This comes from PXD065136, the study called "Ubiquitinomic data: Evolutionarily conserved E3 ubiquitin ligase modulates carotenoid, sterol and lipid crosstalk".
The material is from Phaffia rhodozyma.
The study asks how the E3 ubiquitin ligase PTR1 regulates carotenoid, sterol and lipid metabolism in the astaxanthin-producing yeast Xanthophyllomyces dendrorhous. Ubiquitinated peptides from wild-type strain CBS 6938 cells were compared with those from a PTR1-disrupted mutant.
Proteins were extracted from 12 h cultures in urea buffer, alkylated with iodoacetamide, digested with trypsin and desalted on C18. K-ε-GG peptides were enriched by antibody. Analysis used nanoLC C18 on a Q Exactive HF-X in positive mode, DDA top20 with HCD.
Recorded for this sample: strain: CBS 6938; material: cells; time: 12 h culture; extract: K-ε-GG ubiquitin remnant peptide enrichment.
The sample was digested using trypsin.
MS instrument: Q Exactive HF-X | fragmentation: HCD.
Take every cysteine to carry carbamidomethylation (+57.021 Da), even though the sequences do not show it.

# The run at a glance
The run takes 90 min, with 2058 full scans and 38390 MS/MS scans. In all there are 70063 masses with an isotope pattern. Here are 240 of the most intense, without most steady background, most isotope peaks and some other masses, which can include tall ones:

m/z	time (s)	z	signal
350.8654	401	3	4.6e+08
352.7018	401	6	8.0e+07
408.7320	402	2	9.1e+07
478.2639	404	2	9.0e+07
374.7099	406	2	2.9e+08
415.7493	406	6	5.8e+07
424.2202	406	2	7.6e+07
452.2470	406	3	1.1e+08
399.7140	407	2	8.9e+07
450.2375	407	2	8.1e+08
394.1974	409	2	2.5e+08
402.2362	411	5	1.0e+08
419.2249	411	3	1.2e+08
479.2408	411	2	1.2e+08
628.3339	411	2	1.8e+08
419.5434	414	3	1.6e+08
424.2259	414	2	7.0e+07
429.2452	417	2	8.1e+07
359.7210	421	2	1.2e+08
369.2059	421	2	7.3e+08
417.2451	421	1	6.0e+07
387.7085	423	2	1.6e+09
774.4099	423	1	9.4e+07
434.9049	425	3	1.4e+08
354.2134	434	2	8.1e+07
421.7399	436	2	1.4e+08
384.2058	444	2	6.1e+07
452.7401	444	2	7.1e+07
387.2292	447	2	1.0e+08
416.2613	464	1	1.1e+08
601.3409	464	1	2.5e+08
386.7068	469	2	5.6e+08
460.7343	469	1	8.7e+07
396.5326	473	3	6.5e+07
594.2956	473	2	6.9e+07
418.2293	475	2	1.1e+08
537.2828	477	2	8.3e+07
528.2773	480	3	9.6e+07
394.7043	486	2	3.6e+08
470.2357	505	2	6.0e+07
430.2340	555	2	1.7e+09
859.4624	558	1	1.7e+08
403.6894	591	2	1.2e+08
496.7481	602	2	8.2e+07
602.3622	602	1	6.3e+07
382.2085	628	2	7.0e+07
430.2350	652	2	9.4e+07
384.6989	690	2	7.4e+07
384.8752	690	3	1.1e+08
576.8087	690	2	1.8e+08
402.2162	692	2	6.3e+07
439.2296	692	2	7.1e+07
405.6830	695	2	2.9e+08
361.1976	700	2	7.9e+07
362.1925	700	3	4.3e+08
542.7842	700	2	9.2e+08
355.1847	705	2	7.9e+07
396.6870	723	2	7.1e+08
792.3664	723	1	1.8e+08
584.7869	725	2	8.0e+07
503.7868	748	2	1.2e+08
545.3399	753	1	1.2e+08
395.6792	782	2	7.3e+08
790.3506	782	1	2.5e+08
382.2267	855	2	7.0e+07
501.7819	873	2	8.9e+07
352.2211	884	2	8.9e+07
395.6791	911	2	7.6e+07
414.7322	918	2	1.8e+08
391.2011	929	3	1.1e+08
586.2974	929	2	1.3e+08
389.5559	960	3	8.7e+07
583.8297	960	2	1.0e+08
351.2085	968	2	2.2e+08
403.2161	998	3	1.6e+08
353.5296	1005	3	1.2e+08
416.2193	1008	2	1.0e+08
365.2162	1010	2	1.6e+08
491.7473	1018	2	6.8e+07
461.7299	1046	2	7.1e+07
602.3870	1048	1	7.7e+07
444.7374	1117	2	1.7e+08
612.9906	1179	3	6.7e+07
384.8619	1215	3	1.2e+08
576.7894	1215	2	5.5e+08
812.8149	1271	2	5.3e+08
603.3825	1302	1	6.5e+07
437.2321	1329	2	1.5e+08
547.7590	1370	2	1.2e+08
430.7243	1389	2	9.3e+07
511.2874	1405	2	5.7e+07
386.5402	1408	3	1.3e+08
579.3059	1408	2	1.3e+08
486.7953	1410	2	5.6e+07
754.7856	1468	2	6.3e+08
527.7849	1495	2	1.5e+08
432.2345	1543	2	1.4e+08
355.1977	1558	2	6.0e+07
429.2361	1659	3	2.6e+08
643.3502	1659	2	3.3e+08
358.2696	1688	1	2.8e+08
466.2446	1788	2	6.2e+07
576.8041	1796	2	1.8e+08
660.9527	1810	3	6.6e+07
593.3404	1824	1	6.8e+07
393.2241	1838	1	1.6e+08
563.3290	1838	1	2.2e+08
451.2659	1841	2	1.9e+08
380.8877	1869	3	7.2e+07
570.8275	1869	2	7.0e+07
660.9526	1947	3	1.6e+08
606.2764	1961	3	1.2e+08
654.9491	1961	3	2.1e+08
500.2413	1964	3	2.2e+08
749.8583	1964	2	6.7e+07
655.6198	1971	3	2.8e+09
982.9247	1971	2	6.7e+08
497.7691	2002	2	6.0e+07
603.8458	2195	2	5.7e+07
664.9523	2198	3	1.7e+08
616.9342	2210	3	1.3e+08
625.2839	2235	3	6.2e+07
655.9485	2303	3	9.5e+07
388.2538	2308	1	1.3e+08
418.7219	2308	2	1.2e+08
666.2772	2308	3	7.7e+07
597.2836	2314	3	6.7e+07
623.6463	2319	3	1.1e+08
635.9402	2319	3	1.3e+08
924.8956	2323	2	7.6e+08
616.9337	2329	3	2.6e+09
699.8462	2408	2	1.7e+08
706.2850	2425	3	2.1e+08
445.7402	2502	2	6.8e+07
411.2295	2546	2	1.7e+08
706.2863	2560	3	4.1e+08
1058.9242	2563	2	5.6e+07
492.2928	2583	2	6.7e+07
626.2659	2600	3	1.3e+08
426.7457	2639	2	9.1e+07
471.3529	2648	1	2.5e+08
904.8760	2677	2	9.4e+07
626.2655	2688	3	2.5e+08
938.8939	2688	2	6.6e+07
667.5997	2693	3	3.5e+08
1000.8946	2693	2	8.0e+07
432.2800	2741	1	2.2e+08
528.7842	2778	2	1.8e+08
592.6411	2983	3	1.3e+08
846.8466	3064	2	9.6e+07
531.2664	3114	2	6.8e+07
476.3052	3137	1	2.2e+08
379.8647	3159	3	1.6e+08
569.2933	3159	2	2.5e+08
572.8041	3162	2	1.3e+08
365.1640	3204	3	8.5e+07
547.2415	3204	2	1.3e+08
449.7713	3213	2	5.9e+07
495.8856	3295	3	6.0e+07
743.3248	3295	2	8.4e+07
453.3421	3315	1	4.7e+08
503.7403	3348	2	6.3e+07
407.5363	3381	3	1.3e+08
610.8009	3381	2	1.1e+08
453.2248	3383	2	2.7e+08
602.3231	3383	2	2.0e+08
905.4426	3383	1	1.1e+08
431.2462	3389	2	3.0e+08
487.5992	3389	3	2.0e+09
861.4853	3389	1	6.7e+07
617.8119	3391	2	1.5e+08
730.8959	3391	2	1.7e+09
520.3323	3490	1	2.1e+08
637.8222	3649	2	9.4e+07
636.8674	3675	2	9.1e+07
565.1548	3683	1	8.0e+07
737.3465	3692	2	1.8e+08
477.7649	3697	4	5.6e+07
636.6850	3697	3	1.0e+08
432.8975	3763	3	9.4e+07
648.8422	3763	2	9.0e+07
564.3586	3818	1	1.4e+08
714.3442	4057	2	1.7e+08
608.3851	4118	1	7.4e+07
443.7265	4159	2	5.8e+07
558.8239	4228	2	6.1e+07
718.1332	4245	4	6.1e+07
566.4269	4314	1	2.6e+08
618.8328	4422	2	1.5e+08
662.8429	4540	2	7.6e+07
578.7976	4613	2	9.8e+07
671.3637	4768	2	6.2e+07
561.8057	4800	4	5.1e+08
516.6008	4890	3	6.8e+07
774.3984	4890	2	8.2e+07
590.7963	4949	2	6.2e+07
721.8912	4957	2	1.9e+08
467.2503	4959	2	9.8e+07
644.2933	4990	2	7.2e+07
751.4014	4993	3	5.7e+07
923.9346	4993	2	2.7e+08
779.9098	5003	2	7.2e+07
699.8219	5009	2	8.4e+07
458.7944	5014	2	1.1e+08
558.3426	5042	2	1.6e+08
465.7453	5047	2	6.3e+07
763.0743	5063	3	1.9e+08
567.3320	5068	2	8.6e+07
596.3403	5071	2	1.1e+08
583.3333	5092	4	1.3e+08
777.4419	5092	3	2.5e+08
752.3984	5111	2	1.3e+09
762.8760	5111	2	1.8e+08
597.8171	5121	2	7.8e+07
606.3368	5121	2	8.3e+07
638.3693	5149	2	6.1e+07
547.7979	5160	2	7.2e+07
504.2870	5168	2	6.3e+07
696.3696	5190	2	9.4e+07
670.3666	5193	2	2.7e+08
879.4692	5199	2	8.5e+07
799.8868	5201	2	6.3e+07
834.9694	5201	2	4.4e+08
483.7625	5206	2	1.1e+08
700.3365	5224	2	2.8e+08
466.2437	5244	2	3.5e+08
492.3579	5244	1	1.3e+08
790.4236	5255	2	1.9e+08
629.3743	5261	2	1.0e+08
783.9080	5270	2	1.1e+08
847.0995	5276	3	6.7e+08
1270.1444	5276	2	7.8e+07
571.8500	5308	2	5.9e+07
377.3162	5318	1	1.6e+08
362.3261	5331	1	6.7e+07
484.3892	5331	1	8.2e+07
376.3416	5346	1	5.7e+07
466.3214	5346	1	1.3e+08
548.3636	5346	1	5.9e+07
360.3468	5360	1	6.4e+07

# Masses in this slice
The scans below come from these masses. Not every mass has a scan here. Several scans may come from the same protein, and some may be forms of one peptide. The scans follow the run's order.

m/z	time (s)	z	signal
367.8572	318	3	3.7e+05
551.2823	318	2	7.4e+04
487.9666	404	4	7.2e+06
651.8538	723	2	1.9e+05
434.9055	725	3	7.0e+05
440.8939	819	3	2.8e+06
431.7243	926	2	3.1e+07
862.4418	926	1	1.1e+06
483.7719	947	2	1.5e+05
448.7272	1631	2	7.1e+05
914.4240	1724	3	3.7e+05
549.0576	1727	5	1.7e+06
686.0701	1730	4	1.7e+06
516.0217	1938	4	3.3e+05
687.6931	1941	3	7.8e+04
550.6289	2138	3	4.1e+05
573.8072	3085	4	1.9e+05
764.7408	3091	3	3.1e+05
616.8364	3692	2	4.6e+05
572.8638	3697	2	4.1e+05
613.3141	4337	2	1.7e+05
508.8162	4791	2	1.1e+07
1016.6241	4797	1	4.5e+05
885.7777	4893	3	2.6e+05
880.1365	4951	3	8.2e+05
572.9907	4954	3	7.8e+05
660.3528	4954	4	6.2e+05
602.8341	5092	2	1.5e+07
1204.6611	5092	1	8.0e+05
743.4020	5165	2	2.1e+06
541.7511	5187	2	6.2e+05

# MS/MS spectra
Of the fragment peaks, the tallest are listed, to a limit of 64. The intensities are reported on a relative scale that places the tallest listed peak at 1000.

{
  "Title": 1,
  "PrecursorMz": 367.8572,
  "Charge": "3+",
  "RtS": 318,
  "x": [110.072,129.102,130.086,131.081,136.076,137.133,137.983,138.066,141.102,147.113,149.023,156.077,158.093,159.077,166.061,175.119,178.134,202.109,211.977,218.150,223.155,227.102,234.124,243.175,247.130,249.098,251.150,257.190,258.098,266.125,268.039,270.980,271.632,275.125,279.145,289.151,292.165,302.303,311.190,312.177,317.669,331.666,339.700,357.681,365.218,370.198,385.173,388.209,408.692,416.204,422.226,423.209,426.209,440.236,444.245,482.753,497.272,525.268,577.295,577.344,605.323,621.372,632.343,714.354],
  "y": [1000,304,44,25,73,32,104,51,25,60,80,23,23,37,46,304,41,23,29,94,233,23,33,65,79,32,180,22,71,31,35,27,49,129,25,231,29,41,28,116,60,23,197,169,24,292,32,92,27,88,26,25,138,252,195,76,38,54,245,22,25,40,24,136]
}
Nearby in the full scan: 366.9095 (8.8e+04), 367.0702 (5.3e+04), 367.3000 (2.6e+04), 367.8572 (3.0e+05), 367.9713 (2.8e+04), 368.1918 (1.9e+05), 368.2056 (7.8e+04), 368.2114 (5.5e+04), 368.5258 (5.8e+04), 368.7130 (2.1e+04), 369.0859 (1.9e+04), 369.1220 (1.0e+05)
What each peak is: immonium H (110.072), y1 (175.119), b3-H2O (370.198), y3 (440.236), y4 (577.295), a2 (223.155), y4^2 (289.151), b2 (251.150), y5^2 (357.681), y6^2 (426.209), y5 (714.354), HH internal (275.125), y2 (312.177), b3 (388.209), HH-CO internal (247.130), y7^2 (482.753), b4 (525.268), a4 (497.272), HQ internal (266.125), y3-H2O (422.226), y3-NH3 (423.209), b5^2 (331.666), y1-NH3 (158.093)
Assignment: HIHHHQHR - near certain

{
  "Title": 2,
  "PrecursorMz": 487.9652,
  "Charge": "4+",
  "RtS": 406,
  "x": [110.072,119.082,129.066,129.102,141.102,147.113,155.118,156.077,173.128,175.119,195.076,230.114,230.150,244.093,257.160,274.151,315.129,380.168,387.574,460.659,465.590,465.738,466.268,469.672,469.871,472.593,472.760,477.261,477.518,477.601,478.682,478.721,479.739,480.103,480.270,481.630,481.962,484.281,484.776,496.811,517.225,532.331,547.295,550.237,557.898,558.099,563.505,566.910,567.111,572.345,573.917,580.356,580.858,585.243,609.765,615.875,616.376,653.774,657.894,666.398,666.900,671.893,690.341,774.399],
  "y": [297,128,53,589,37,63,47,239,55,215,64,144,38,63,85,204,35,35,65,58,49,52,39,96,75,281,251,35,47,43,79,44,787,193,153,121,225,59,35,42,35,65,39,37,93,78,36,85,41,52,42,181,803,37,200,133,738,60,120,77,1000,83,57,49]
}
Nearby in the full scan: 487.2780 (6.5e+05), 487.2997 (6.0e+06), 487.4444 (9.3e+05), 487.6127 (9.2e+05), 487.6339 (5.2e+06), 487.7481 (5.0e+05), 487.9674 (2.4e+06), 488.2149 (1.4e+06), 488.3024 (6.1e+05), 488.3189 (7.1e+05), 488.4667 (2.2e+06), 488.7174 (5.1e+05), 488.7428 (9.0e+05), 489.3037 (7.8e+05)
What each peak is: immonium H (110.072), y1 (156.077), b2 (230.114), y11^2 (653.774), y16^3 (573.917), y15^3 (550.237), y10^2 (585.243), y3 (380.168), y4 (517.225)
Assignment: TQAGDAVHNHGDTQHSHH - likely

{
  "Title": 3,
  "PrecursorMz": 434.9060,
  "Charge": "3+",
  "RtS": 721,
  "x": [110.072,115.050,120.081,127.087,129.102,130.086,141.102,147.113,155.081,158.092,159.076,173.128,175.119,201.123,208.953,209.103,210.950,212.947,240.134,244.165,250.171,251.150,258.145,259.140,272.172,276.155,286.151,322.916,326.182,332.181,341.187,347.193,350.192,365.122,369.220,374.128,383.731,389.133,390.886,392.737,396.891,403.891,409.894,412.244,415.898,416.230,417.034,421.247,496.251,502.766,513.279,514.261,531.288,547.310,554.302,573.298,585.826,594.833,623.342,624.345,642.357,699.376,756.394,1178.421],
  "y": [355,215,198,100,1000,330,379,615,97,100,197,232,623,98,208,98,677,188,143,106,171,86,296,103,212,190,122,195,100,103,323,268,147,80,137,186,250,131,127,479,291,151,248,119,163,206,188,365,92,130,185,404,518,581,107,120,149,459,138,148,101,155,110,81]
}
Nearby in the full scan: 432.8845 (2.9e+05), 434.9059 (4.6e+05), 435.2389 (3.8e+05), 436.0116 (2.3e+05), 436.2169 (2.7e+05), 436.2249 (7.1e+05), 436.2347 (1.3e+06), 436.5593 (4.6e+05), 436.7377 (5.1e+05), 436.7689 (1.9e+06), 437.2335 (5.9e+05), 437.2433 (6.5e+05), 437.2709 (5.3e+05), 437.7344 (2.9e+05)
What each peak is: y1-H2O (129.102), y1 (147.113), y5 (547.310), b4 (514.261), y1-NH3 (130.086), y2-H2O (258.145), y3 (347.193), y2 (276.155), b2 (286.151), b5 (756.394), y4-NH3^2 (209.103), b4-H2O (496.251)
Assignment: ERVEK[GG]LSAEK - near certain

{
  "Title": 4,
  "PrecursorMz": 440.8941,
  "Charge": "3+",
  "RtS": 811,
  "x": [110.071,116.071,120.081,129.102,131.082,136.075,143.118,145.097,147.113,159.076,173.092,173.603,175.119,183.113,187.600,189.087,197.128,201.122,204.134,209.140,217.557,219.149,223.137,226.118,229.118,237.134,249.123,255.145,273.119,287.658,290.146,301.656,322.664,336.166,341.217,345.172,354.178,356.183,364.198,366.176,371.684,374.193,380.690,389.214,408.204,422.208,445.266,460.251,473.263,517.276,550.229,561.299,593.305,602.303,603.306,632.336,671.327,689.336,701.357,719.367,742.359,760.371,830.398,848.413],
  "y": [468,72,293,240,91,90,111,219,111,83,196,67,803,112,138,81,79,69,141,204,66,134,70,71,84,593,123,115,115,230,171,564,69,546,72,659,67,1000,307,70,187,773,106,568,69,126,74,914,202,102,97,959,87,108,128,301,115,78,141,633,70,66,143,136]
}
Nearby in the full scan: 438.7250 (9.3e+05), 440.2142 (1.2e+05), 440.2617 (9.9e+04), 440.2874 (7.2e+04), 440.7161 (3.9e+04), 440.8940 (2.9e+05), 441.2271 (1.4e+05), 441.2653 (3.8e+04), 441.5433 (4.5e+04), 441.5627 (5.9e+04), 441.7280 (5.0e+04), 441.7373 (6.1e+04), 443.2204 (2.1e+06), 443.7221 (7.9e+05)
What each peak is: b3-H2O (356.183), y5 (561.299), y4 (460.251), y1 (175.119), b3 (374.193), b6^2 (345.172), y7 (719.367), b2 (237.134), y3 (389.214), b5^2 (301.656), b6-H2O^2 (336.166), immonium H (110.071), y6 (632.336), AT-CO internal (145.097), a2 (209.140), b4 (473.263), AT internal (173.092), b7-H2O^2 (371.684), y2 (290.146), y8-H2O (830.398), y7-H2O (701.357), b3^2 (187.600), y8 (848.413), b8-H2O^2 (422.208), y2-NH3 (273.119), b6-H2O (671.327), b5 (602.303), b7^2 (380.690), SA-CO internal (131.082), VE internal (229.118), SA internal (159.076), b6 (689.336), a4 (445.266), HVE internal (366.176), b7-H2O (742.359), VE-CO internal (201.122), b7 (760.371)
Assignment: HVHVESATAVDR - near certain

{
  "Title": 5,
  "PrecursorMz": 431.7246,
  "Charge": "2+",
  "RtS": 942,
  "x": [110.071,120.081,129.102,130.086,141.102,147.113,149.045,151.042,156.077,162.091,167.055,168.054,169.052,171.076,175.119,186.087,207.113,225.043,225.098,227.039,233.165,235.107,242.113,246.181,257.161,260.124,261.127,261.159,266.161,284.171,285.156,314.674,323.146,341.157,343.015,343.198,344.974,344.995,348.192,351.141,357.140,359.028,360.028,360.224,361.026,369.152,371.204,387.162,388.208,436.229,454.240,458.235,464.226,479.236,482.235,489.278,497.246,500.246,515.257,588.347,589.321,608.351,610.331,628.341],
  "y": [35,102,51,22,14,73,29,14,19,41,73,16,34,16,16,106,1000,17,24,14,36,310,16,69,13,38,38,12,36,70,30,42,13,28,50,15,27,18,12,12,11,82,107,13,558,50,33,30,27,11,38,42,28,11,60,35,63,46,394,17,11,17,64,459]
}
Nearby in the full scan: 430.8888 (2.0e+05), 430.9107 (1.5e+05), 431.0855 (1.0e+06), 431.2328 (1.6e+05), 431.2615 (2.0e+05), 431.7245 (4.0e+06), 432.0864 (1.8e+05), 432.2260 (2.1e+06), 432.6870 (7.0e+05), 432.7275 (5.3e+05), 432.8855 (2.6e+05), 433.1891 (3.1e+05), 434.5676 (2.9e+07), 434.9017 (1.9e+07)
What each peak is: a2 (207.113), y6 (628.341), y5 (515.257), b2 (235.107), immonium F (120.081), y1 (147.113), y2 (284.171), y6-H2O (610.331), y5-H2O (497.246), y1-H2O (129.102), GSSH internal (369.152), y4 (458.235), y6^2 (314.674), FL-CO internal (233.165), y2-H2O (266.161), immonium H (110.071), y3 (371.204), y7^2 (388.208), SH internal (225.098), y1-NH3 (130.086), FL internal (261.159), b3 (348.192)
Assignment: SFLGSSHK - near certain

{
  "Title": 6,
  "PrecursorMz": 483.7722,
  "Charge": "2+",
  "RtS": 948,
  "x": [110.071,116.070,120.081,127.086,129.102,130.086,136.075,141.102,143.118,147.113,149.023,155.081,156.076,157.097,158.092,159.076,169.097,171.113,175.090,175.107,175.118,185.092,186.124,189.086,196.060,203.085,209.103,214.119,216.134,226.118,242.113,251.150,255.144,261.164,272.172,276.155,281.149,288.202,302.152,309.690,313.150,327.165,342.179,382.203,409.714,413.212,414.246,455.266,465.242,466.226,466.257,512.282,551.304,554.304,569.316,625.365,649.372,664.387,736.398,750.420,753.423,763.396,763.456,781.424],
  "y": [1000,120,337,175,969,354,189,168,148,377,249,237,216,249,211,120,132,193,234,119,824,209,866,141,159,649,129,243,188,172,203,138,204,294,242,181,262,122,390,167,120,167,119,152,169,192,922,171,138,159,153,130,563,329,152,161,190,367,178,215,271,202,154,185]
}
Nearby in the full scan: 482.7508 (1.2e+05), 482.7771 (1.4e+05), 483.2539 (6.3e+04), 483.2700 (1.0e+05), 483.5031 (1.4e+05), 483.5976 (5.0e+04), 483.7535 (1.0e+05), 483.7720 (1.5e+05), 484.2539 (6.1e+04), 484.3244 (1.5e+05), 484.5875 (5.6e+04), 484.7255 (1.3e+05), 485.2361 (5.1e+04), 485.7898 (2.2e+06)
What each peak is: immonium H (110.071), y1-H2O (129.102), a2 (186.124), y1 (147.113), y1-NH3 (130.086), y6 (753.423), b2 (214.119), y3 (413.212), y2 (276.155), y6-NH3 (736.398), b4 (455.266), y5 (625.365), y4 (512.282), b3 (342.179)
Assignment: NVQLVHEK - near certain

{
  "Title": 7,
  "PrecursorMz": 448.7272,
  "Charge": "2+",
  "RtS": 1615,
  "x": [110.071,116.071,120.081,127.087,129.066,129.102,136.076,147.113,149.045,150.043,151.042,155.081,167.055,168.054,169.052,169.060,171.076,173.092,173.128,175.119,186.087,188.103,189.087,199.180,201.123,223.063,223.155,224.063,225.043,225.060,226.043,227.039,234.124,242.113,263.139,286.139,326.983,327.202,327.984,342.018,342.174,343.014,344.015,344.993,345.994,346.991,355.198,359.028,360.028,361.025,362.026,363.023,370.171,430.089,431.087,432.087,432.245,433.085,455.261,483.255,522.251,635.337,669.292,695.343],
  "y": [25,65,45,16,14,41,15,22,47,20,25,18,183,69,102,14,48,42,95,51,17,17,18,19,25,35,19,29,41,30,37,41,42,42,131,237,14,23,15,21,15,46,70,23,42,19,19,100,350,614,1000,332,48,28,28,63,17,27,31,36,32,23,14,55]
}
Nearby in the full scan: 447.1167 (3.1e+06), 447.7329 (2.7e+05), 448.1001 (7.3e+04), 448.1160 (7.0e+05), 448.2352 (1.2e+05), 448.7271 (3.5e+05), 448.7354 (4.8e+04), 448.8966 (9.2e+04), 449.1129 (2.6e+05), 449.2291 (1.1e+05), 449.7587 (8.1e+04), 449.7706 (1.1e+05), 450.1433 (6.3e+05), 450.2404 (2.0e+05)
What each peak is: immonium F (120.081), a2 (234.124), y1-H2O (129.102), y5 (522.251), y6 (635.337), y1 (147.113)
Assignment: NFLSSSNK - toss-up

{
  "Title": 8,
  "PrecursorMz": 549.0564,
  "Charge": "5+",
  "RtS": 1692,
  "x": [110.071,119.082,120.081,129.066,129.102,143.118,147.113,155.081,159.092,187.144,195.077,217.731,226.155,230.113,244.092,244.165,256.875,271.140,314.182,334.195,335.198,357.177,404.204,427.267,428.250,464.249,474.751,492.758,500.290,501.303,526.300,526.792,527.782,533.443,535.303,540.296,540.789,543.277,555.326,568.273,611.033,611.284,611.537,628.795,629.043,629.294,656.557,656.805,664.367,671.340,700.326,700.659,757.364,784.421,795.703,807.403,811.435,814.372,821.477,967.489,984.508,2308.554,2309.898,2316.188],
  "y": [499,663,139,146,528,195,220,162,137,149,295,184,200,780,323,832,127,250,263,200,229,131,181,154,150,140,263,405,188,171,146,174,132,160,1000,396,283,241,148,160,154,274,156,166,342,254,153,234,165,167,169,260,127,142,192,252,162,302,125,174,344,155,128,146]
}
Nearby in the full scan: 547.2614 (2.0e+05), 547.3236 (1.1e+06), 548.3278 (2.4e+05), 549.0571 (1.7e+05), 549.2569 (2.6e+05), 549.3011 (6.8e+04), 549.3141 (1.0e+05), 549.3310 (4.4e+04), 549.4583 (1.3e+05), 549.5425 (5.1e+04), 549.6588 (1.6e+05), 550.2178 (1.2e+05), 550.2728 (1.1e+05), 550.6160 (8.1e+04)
What each peak is: y2 (244.165), b2 (230.113), y1-H2O (129.102), immonium H (110.071), AGD internal (244.092), y22^3 (814.372), y8^2 (474.751), y18^3 13C (700.659), y9^2 (543.277), y1 (147.113), y2-H2O (226.155), y5 (501.303), y18^3 (700.326), y6 (664.367), y7 (811.435), immonium F (120.081)
Assignment: TQAGDAVHNHGDTQHSHHFYSGLPK - very likely

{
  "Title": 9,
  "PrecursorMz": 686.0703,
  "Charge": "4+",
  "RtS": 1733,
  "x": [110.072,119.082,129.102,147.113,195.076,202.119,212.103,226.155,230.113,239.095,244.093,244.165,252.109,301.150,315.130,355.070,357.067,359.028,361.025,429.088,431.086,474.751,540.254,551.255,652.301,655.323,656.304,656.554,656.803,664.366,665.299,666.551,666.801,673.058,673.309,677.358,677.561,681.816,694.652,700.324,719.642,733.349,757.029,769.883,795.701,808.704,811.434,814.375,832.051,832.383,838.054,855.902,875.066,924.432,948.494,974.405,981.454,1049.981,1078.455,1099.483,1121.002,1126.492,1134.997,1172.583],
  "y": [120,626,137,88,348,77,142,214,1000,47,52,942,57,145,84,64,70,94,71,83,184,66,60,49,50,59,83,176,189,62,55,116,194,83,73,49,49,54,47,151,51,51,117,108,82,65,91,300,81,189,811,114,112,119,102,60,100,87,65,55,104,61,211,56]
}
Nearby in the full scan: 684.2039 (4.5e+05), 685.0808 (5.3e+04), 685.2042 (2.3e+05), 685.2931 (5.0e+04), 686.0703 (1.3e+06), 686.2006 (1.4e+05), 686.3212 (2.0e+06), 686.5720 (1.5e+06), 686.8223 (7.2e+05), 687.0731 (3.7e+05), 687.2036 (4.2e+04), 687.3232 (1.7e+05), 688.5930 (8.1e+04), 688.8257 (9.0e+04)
The same neutral mass as scan 8, in a different charge state. The peaks in common include scan 8's b2, y1, y2, y6, y7, y8^2, y18^3 and y22^3.
What each peak is: b2 (230.113), y2 (244.165), y23^3 (838.054), y22^3 (814.375), y2-H2O (226.155), y18^3 (700.324), b3 (301.150), b2-H2O (212.103), y1-H2O (129.102), immonium H (110.072), y16^2 (924.432), y20^3 (757.029), y15^2 (855.902), y13^2 (769.883), y8 (948.494), y17^2 (981.454), y7 (811.434), y1 (147.113), y18^2 (1049.981), AGDA internal (315.130), a2 (202.119), y8^2 (474.751), y6 (664.366), y11^2 (655.323), HN internal (252.109), y10 (1172.583), parent-NH3^4 (681.816), AGD internal (244.093), y19^3 (733.349)
Assignment: TQAGDAVHNHGDTQHSHHFYSGLPK - near certain

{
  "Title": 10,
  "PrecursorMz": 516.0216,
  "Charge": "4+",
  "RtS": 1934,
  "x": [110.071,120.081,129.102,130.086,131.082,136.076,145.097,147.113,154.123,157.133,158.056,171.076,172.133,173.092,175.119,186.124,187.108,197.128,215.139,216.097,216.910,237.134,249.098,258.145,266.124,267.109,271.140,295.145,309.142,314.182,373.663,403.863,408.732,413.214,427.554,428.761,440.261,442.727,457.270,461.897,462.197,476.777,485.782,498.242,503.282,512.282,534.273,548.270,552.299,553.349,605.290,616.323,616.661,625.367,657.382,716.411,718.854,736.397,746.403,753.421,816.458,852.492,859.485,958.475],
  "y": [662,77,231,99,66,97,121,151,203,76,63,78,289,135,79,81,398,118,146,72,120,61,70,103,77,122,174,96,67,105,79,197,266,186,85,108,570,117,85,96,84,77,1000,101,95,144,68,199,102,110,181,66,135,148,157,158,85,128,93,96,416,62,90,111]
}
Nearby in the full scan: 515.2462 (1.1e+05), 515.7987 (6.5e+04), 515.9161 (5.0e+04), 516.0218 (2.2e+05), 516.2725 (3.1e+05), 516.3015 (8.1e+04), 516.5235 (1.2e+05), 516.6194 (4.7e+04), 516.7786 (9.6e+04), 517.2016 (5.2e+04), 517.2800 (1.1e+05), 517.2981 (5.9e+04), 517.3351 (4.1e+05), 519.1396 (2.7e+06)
Compared with scan 6, this peptide measures about 1094.53 Da heavier. Recurring here: scan 6's y1, y3, y4, y5 and y6.
What each peak is: immonium H (110.071), a2 (187.108), y1-H2O (129.102), b9^2 (548.270), b10^3 (403.863), y3 (413.214), b10^2 (605.290), y1 (147.113), y5 (625.367), y4 (512.282), y15^3 13C (616.661), y6-NH3 (736.397), b8 (958.475), y2-H2O (258.145), y9^2 (552.299), y1-NH3 (130.086), y6 (753.421), b12^2 (718.854), b6^2 (373.663), b5^2 (309.142), y15^3 (616.323), y7 (852.492)
Assignment: DVHQHEVIHNVQLVHEK - near certain

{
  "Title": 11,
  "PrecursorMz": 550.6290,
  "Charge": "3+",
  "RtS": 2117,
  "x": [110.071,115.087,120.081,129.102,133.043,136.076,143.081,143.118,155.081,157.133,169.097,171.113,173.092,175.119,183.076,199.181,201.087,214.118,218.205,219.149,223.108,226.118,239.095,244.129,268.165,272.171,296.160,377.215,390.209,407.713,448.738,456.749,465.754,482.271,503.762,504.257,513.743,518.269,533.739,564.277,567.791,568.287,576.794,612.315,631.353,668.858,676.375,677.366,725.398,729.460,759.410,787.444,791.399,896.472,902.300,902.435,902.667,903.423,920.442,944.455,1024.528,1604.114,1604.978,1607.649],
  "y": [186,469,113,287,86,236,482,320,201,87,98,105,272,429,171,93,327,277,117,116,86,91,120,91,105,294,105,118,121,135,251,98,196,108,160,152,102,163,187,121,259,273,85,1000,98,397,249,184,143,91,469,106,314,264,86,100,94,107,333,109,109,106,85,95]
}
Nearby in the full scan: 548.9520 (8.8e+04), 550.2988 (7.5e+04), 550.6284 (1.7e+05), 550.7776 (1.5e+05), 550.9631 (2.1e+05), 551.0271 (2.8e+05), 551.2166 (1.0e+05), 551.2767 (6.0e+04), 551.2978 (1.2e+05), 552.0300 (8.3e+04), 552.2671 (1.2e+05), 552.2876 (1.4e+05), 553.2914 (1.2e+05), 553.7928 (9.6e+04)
What each peak is: y11^2 (612.315), y7 (759.410), y1 (175.119), y12^2 (668.858), b2 (201.087), y10-NH3^2 (568.287), a2 (173.092), y8 (896.472), y10-H2O^2 (567.791), y8^2 (448.738), immonium H (110.071), b2-H2O (183.076), y4 (518.269), y9-H2O^2 (503.762), y9-NH3^2 (504.257), y13^2 (725.398), y3 (390.209), y9 (1024.528), b3-H2O (296.160), y5 (631.353), y10^2 (576.794)
Assignment: EALLAQQHGAIQNTR - near certain

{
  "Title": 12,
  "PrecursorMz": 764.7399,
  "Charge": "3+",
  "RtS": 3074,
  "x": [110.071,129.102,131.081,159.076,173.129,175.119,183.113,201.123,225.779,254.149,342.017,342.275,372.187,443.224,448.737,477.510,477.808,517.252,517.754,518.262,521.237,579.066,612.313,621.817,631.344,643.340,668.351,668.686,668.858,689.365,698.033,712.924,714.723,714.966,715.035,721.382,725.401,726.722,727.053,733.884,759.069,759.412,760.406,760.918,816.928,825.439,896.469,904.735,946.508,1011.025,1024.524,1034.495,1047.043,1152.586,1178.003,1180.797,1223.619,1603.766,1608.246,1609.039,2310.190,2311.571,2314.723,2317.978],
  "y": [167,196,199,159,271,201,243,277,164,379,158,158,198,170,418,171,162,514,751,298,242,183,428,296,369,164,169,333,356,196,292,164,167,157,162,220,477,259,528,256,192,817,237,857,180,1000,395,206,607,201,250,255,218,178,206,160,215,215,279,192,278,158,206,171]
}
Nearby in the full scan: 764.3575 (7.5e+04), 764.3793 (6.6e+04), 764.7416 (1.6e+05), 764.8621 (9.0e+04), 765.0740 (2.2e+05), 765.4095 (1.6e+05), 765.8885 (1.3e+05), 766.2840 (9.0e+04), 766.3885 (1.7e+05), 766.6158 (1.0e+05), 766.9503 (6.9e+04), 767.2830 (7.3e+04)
Relative to scan 11, the neutral mass is about 642.33 Da heavier. Recurring here: that scan's y1, y7, y8, y8^2, y9, y11^2, y12^2 and y13^2.
What each peak is: y15^2 (825.439), y14^2 (760.918), y7 (759.412), y16^2 (946.508), y13^2 (725.401), y11^2 (612.313), y8^2 (448.737), y8 (896.469), b3-H2O (254.149), y12^2 (668.858), y18^3 (698.033), b2 (201.123), a2 (173.129), y9 (1024.524), b2-H2O (183.113), y11 (1223.619), y1 (175.119), y17^2 (1011.025), SA-CO internal (131.081), EK[GG] internal (372.187), parent-NH3^3 (759.069), y15-NH3^2 (816.928), y10 (1152.586), AEK[GG] internal (443.224), immonium H (110.071), b5 (643.340), SA internal (159.076)
Assignment: LSAEK[GG]EALLAQQHGAIQNTR - near certain

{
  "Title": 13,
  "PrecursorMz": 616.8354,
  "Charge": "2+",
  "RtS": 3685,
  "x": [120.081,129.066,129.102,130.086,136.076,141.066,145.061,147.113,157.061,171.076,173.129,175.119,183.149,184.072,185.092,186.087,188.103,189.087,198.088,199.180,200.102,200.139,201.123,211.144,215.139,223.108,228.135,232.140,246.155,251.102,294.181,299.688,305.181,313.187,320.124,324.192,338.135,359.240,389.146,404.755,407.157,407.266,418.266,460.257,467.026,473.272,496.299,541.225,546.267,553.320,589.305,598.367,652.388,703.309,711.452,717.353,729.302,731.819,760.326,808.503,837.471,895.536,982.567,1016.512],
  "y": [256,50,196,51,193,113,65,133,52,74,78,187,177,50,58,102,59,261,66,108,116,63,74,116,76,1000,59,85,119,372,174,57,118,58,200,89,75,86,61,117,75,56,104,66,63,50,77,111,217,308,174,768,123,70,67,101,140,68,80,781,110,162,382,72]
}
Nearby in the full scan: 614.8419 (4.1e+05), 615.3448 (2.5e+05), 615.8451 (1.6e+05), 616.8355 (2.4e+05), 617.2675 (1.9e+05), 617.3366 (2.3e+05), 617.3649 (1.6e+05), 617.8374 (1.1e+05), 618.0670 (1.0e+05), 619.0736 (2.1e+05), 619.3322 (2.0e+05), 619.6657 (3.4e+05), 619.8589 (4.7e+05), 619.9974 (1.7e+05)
What each peak is: a2 (223.108), y7 (808.503), y5 (598.367), y9 (982.567), b2 (251.102), b3-H2O (320.124), immonium Y (136.076), y1 (175.119), PL-CO internal (183.149), y8 (895.536), y7^2 (404.755), PL internal (211.144), b4-H2O (407.157), b3 (338.135), y6 (711.452), VQ-CO internal (200.139), VQ internal (228.135), SP internal (185.092), y5^2 (299.688), PLPV internal (407.266)
Assignment: SYSSPLPVQVR - near certain

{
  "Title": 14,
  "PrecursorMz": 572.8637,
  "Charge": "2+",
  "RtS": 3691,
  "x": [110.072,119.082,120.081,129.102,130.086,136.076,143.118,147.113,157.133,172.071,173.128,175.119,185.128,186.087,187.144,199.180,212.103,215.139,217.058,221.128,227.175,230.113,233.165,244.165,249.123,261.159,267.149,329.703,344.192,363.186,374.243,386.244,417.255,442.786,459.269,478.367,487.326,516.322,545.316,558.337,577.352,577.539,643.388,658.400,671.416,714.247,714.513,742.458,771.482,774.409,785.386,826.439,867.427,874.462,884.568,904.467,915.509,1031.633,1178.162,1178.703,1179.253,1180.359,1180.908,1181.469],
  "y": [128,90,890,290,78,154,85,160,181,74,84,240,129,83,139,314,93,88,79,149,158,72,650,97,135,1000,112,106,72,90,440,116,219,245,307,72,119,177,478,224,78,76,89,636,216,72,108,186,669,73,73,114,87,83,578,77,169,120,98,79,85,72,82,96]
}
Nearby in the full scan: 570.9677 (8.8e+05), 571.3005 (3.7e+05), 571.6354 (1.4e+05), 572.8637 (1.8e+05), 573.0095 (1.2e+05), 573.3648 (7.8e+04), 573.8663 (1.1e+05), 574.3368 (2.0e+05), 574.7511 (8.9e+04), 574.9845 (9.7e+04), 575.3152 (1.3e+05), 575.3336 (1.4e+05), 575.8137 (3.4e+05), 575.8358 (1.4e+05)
What each peak is: b2 (261.159), immonium F (120.081), y7 (771.482), a2 (233.165), y6 (658.400), y8 (884.568), y5 (545.316), b3 (374.243), IL-CO internal (199.180), y1-H2O (129.102), y8^2 (442.786), y4 (417.255), y9^2 (516.322), y1 (147.113), IL internal (227.175), y9 (1031.633), b4 (487.326), y7^2 (386.244), y6^2 (329.703), QG internal (186.087), y1-NH3 (130.086)
Assignment: IFILIQGGRK - near certain

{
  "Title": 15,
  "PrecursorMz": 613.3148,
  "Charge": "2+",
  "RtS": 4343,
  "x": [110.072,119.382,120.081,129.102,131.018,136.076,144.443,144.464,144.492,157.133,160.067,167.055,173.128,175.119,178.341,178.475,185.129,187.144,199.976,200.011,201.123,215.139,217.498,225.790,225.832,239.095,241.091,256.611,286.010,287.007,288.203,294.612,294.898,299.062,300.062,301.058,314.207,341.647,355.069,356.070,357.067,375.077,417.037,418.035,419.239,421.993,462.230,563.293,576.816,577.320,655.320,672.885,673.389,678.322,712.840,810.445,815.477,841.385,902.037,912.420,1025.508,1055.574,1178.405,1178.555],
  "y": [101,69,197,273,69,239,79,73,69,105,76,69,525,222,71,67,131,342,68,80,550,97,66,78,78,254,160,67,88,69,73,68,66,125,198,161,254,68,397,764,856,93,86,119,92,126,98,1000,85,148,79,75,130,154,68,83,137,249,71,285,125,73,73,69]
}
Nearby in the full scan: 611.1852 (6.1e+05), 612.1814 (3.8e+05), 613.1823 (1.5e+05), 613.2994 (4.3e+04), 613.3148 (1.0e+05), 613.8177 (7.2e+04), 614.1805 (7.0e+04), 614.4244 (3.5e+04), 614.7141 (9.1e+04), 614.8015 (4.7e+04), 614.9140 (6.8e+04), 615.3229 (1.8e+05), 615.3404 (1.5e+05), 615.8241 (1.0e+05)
What each peak is: y4 (563.293), b2 (201.123), a2 (173.128), y7 (912.420), b3 (314.207), y6 (841.385), immonium Y (136.076), y1 (175.119), y5 (678.322), y8 (1025.508)
Assignment: SLLAYDPYQR - near certain

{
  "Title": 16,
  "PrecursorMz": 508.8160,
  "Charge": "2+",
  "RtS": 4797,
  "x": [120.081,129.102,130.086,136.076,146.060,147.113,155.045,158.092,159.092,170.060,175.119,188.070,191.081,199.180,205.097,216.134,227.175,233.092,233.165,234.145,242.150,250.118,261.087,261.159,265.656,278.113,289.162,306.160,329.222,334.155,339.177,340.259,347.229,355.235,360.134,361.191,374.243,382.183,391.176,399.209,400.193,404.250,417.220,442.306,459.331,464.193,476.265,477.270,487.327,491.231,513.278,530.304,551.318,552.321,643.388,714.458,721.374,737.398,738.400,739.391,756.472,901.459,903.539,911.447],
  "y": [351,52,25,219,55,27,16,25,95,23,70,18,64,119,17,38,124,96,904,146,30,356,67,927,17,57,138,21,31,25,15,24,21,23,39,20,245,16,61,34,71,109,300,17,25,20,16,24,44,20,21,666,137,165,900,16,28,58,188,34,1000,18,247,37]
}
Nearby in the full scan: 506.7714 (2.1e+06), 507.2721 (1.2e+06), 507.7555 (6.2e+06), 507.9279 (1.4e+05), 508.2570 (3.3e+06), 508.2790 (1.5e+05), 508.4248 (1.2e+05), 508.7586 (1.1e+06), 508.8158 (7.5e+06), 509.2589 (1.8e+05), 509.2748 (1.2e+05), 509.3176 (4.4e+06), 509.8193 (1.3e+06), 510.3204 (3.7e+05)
Relative to scan 14, this peptide measures about 128.10 Da lighter. The peaks in common include scan 14's b2, b3 and b4. Shifted by that mass, divided by the ion's charge: scan 14's y4 to 289.162 (y3 here), y5 to 417.220 (y4 here), y6 to 530.304 (y5 here), y6^2 to 265.656 (y5^2 here), y7 to 643.388 (y6 here).
What each peak is: y7 (756.472), b2 (261.159), a2 (233.165), y6 (643.388), y5 (530.304), immonium F (120.081), y4 (417.220), y8 (903.539), b3 (374.243), y3 (289.162), IL internal (227.175), IL-CO internal (199.180), y4-NH3 (400.193), y1 (175.119), b4 (487.327), y4-H2O (399.209), IQ internal (242.150), y1-NH3 (158.092), a4 (459.331), ILI internal (340.259), LIQ internal (355.235), y5-NH3 (513.278), y5^2 (265.656)
Assignment: IFILIQGGR - near certain
Further peaks fit a co-eluting peptide: NYWFGISK (2+), giving y1 (147.113), y2 (234.145), b2 (278.113), y3 (347.229), y4 (404.250), b3 (464.193), y5 (551.318), y6 (737.398)

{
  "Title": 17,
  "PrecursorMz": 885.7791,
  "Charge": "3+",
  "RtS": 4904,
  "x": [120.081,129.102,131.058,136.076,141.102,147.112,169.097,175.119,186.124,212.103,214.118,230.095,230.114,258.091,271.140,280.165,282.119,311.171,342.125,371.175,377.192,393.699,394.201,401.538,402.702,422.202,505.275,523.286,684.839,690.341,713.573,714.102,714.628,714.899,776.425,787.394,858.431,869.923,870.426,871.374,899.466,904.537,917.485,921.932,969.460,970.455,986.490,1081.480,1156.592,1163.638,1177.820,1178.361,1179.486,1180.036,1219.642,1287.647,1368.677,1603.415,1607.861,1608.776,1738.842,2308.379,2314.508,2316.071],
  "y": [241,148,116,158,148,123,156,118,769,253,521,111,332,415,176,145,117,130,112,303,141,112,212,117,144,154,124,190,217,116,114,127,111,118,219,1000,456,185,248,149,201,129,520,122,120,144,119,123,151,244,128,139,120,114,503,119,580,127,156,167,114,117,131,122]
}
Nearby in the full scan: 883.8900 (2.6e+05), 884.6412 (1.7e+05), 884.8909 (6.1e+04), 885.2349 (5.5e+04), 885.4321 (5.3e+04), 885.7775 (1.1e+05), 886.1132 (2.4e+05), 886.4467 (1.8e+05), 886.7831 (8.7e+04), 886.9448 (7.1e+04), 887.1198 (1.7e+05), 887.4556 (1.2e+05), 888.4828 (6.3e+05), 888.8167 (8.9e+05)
What each peak is: y8 (787.394), y14 (1368.677), b9 (917.485), y9 (858.431), LPC internal (371.175), y17^2 13C (870.426), y14^2 (684.839), y8^2 (394.201), PPNTL internal (523.286), y17^2 (869.923), y12 (1156.592), y1-H2O (129.102), y10-NH3 13C (970.455), b8^2 (402.702), b4-H2O (377.192), y1 (147.112), y10-NH3 (969.460), y10 (986.490), b12 (1287.647), b3 (282.119), y7 (690.341), y17 (1738.842), b8-H2O^2 (393.699)
Assignment: GHSLPPNTLPCLPDGLQAPSGGENVK - very likely

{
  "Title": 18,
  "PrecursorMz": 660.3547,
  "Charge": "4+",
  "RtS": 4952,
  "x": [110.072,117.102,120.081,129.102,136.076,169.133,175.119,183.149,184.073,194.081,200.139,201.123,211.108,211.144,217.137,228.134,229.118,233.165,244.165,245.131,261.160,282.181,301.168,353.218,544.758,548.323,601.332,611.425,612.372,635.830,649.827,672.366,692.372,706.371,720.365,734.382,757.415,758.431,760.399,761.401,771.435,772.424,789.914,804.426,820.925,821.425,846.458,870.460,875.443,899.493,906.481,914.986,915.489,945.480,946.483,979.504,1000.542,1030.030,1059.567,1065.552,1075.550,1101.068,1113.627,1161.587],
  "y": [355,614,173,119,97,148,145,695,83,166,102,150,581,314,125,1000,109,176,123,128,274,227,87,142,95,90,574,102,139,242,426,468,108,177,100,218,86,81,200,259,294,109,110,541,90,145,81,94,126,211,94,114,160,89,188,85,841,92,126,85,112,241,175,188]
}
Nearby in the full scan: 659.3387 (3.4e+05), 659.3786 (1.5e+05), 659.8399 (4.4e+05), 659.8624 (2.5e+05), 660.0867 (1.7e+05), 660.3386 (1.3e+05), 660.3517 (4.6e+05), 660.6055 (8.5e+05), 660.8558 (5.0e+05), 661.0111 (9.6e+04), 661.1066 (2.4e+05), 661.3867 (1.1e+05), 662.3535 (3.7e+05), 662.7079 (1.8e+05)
What each peak is: b2 (228.134), y9 (1000.542), PI-CO internal (183.149), b2-NH3 (211.108), y5 (601.332), y22^3 (804.426), y6 (672.366), immonium H (110.072), PI internal (211.144), y7 (771.435), y20^2 (1101.068), PIA internal (282.181), y20^3 (734.382), y8 (899.493), y10 (1113.627), y16^2 13C (915.489), VT internal (201.123), y1 (175.119), PIAA internal (353.218), y16^2 (914.986), y14^2 (789.914), EV internal (229.118), a2 (200.139), b16^2 (870.460), y16-NH3^2 (906.481), y18^2 (1030.030), y5^2 (301.168), y17^2 (979.504), y19^2 (1065.552), y15^2 (846.458)
Assignment: VQPIAATEHLAEQHITQVAPEVTR - near certain

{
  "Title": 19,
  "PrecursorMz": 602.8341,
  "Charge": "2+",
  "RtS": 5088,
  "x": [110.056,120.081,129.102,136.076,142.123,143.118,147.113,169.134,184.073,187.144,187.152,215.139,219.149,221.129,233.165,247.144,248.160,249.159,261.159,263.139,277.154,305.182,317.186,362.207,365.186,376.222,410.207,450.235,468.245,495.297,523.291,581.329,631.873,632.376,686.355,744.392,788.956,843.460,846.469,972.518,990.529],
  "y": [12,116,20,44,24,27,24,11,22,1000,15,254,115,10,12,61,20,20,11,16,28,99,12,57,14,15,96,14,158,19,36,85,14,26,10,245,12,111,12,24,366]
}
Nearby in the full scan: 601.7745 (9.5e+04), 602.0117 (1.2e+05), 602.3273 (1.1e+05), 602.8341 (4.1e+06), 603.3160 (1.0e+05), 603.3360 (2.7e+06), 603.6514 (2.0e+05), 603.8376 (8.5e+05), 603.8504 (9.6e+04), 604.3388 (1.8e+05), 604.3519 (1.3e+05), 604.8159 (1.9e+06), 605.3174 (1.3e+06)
What each peak is: a2 (187.144), y8 (990.529), b2 (215.139), y6 (744.392), y4 (468.245), immonium F (120.081), FV-CO internal (219.149), y7 (843.460), y3 (305.182), FVY internal (410.207), y5 (581.329), FV internal (247.144), b3 (362.207), immonium Y (136.076), IFVY internal (523.291), YL internal (277.154), y1 (147.113), y8-H2O (972.518), y2 (248.160), YL-CO internal (249.159), y1-H2O (129.102), VY internal (263.139), VYL internal (376.222), y4-H2O (450.235), IF-CO internal (233.165), IF internal (261.159)
Assignment: TIFVYLYGTK - near certain

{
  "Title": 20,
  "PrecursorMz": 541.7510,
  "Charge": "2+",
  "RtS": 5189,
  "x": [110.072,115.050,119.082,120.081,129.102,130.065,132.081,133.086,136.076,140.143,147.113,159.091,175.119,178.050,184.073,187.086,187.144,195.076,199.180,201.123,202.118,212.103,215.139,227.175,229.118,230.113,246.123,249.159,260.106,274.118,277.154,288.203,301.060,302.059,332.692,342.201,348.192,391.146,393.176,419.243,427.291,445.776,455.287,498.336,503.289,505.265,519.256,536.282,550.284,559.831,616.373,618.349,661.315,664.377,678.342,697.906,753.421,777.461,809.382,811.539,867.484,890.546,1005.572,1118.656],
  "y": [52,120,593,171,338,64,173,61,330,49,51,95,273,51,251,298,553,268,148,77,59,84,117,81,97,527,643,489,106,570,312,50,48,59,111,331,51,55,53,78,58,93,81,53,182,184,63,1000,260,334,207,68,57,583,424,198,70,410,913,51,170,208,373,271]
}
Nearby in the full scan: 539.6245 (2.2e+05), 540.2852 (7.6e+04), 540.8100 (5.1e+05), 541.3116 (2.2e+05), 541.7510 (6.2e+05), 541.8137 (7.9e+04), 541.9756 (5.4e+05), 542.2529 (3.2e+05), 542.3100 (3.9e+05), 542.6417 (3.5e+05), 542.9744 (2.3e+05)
What each peak is: y6 (809.382), a2 (246.123), b2 (274.118), y5 (678.342), y1 (175.119), y4 (550.284), immonium W (159.091), y3 (419.243), y5-NH3 (661.315), MQM internal (391.146), y2 (288.203)
Assignment: SWMQMMLR - near certain

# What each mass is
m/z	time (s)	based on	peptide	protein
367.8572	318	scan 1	HIHHHQHR	Allergen (A0A0F7SHC9)
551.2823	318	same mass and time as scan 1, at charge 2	HIHHHQHR	Allergen (A0A0F7SHC9)
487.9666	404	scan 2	TQAGDAVHNHGDTQHSHH (uncertain)	Allergen (A0A0F7SHC9), if the peptide is right
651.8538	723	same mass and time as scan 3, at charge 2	ERVEK[GG]LSAEK	Allergen (A0A0F7SHC9)
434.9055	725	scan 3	ERVEK[GG]LSAEK	Allergen (A0A0F7SHC9)
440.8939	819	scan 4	HVHVESATAVDR	Allergen (A0A0F7SHC9)
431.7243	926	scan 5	SFLGSSHK	a variant or close relative of Allergen (A0A0F7SHC9)
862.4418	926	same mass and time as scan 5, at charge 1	SFLGSSHK	a variant or close relative of Allergen (A0A0F7SHC9)
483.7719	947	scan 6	NVQLVHEK	Allergen (A0A0F7SHC9)
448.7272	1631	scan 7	NFLSSSNK (only a guess)	Allergen (A0A0F7SHC9), if the peptide is right
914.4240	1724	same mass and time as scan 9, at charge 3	TQAGDAVHNHGDTQHSHHFYSGLPK	Allergen (A0A0F7SHC9)
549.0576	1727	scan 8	TQAGDAVHNHGDTQHSHHFYSGLPK	Allergen (A0A0F7SHC9)
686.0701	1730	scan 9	TQAGDAVHNHGDTQHSHHFYSGLPK	Allergen (A0A0F7SHC9)
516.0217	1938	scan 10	DVHQHEVIHNVQLVHEK	Allergen (A0A0F7SHC9)
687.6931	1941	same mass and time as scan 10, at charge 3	DVHQHEVIHNVQLVHEK	Allergen (A0A0F7SHC9)
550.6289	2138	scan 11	EALLAQQHGAIQNTR	Allergen (A0A0F7SHC9)
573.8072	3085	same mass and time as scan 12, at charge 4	LSAEK[GG]EALLAQQHGAIQNTR	Allergen (A0A0F7SHC9)
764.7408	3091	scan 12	LSAEK[GG]EALLAQQHGAIQNTR	Allergen (A0A0F7SHC9)
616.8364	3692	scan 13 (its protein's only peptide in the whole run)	SYSSPLPVQVR	LPPG:FO 2-phospho-L-lactate transferase CofD/UPF0052 (A0A0F7SMV6) (rests on one peptide)
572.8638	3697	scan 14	IFILIQGGRK	Small nuclear ribonucleoprotein G (A0A0F7SPM8)
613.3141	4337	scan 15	SLLAYDPYQR	[RNA-polymerase]-subunit kinase (A0A0F7SGX2)
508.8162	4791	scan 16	IFILIQGGR	Small nuclear ribonucleoprotein G (A0A0F7SPM8)
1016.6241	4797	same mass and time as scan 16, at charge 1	IFILIQGGR	Small nuclear ribonucleoprotein G (A0A0F7SPM8)
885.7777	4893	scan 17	GHSLPPNTLPCLPDGLQAPSGGENVK	gluconokinase (A0A0F7SIS9)
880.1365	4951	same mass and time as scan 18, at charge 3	VQPIAATEHLAEQHITQVAPEVTR	Allergen (A0A0F7SHC9)
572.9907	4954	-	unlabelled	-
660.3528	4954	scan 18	VQPIAATEHLAEQHITQVAPEVTR	Allergen (A0A0F7SHC9)
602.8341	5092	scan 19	TIFVYLYGTK	gluconokinase (A0A0F7SIS9)
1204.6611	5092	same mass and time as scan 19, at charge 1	TIFVYLYGTK	gluconokinase (A0A0F7SIS9)
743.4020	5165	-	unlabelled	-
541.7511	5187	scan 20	SWMQMMLR	[RNA-polymerase]-subunit kinase (A0A0F7SGX2)

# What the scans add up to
- Scans 1, 3, 4, 5, 6, 8, 9, 10, 11, 12 and 18: 10 peptides of Allergen (A0A0F7SHC9, Phaffia rhodozyma) or of its close relatives. Scans 2 and 7 may belong here too.
- Scans 14 and 16: 2 peptides of Small nuclear ribonucleoprotein G (A0A0F7SPM8, Phaffia rhodozyma). These scans cover residues 17-26 of its 75 residues.
- Scans 15 and 20: 2 peptides of [RNA-polymerase]-subunit kinase (A0A0F7SGX2, Phaffia rhodozyma). These scans cover residues 107-114 and 265-274 of its 368 residues.
- Scans 17 and 19: 2 peptides of gluconokinase (A0A0F7SIS9, Phaffia rhodozyma). These scans cover residues 160-195 of its 262 residues.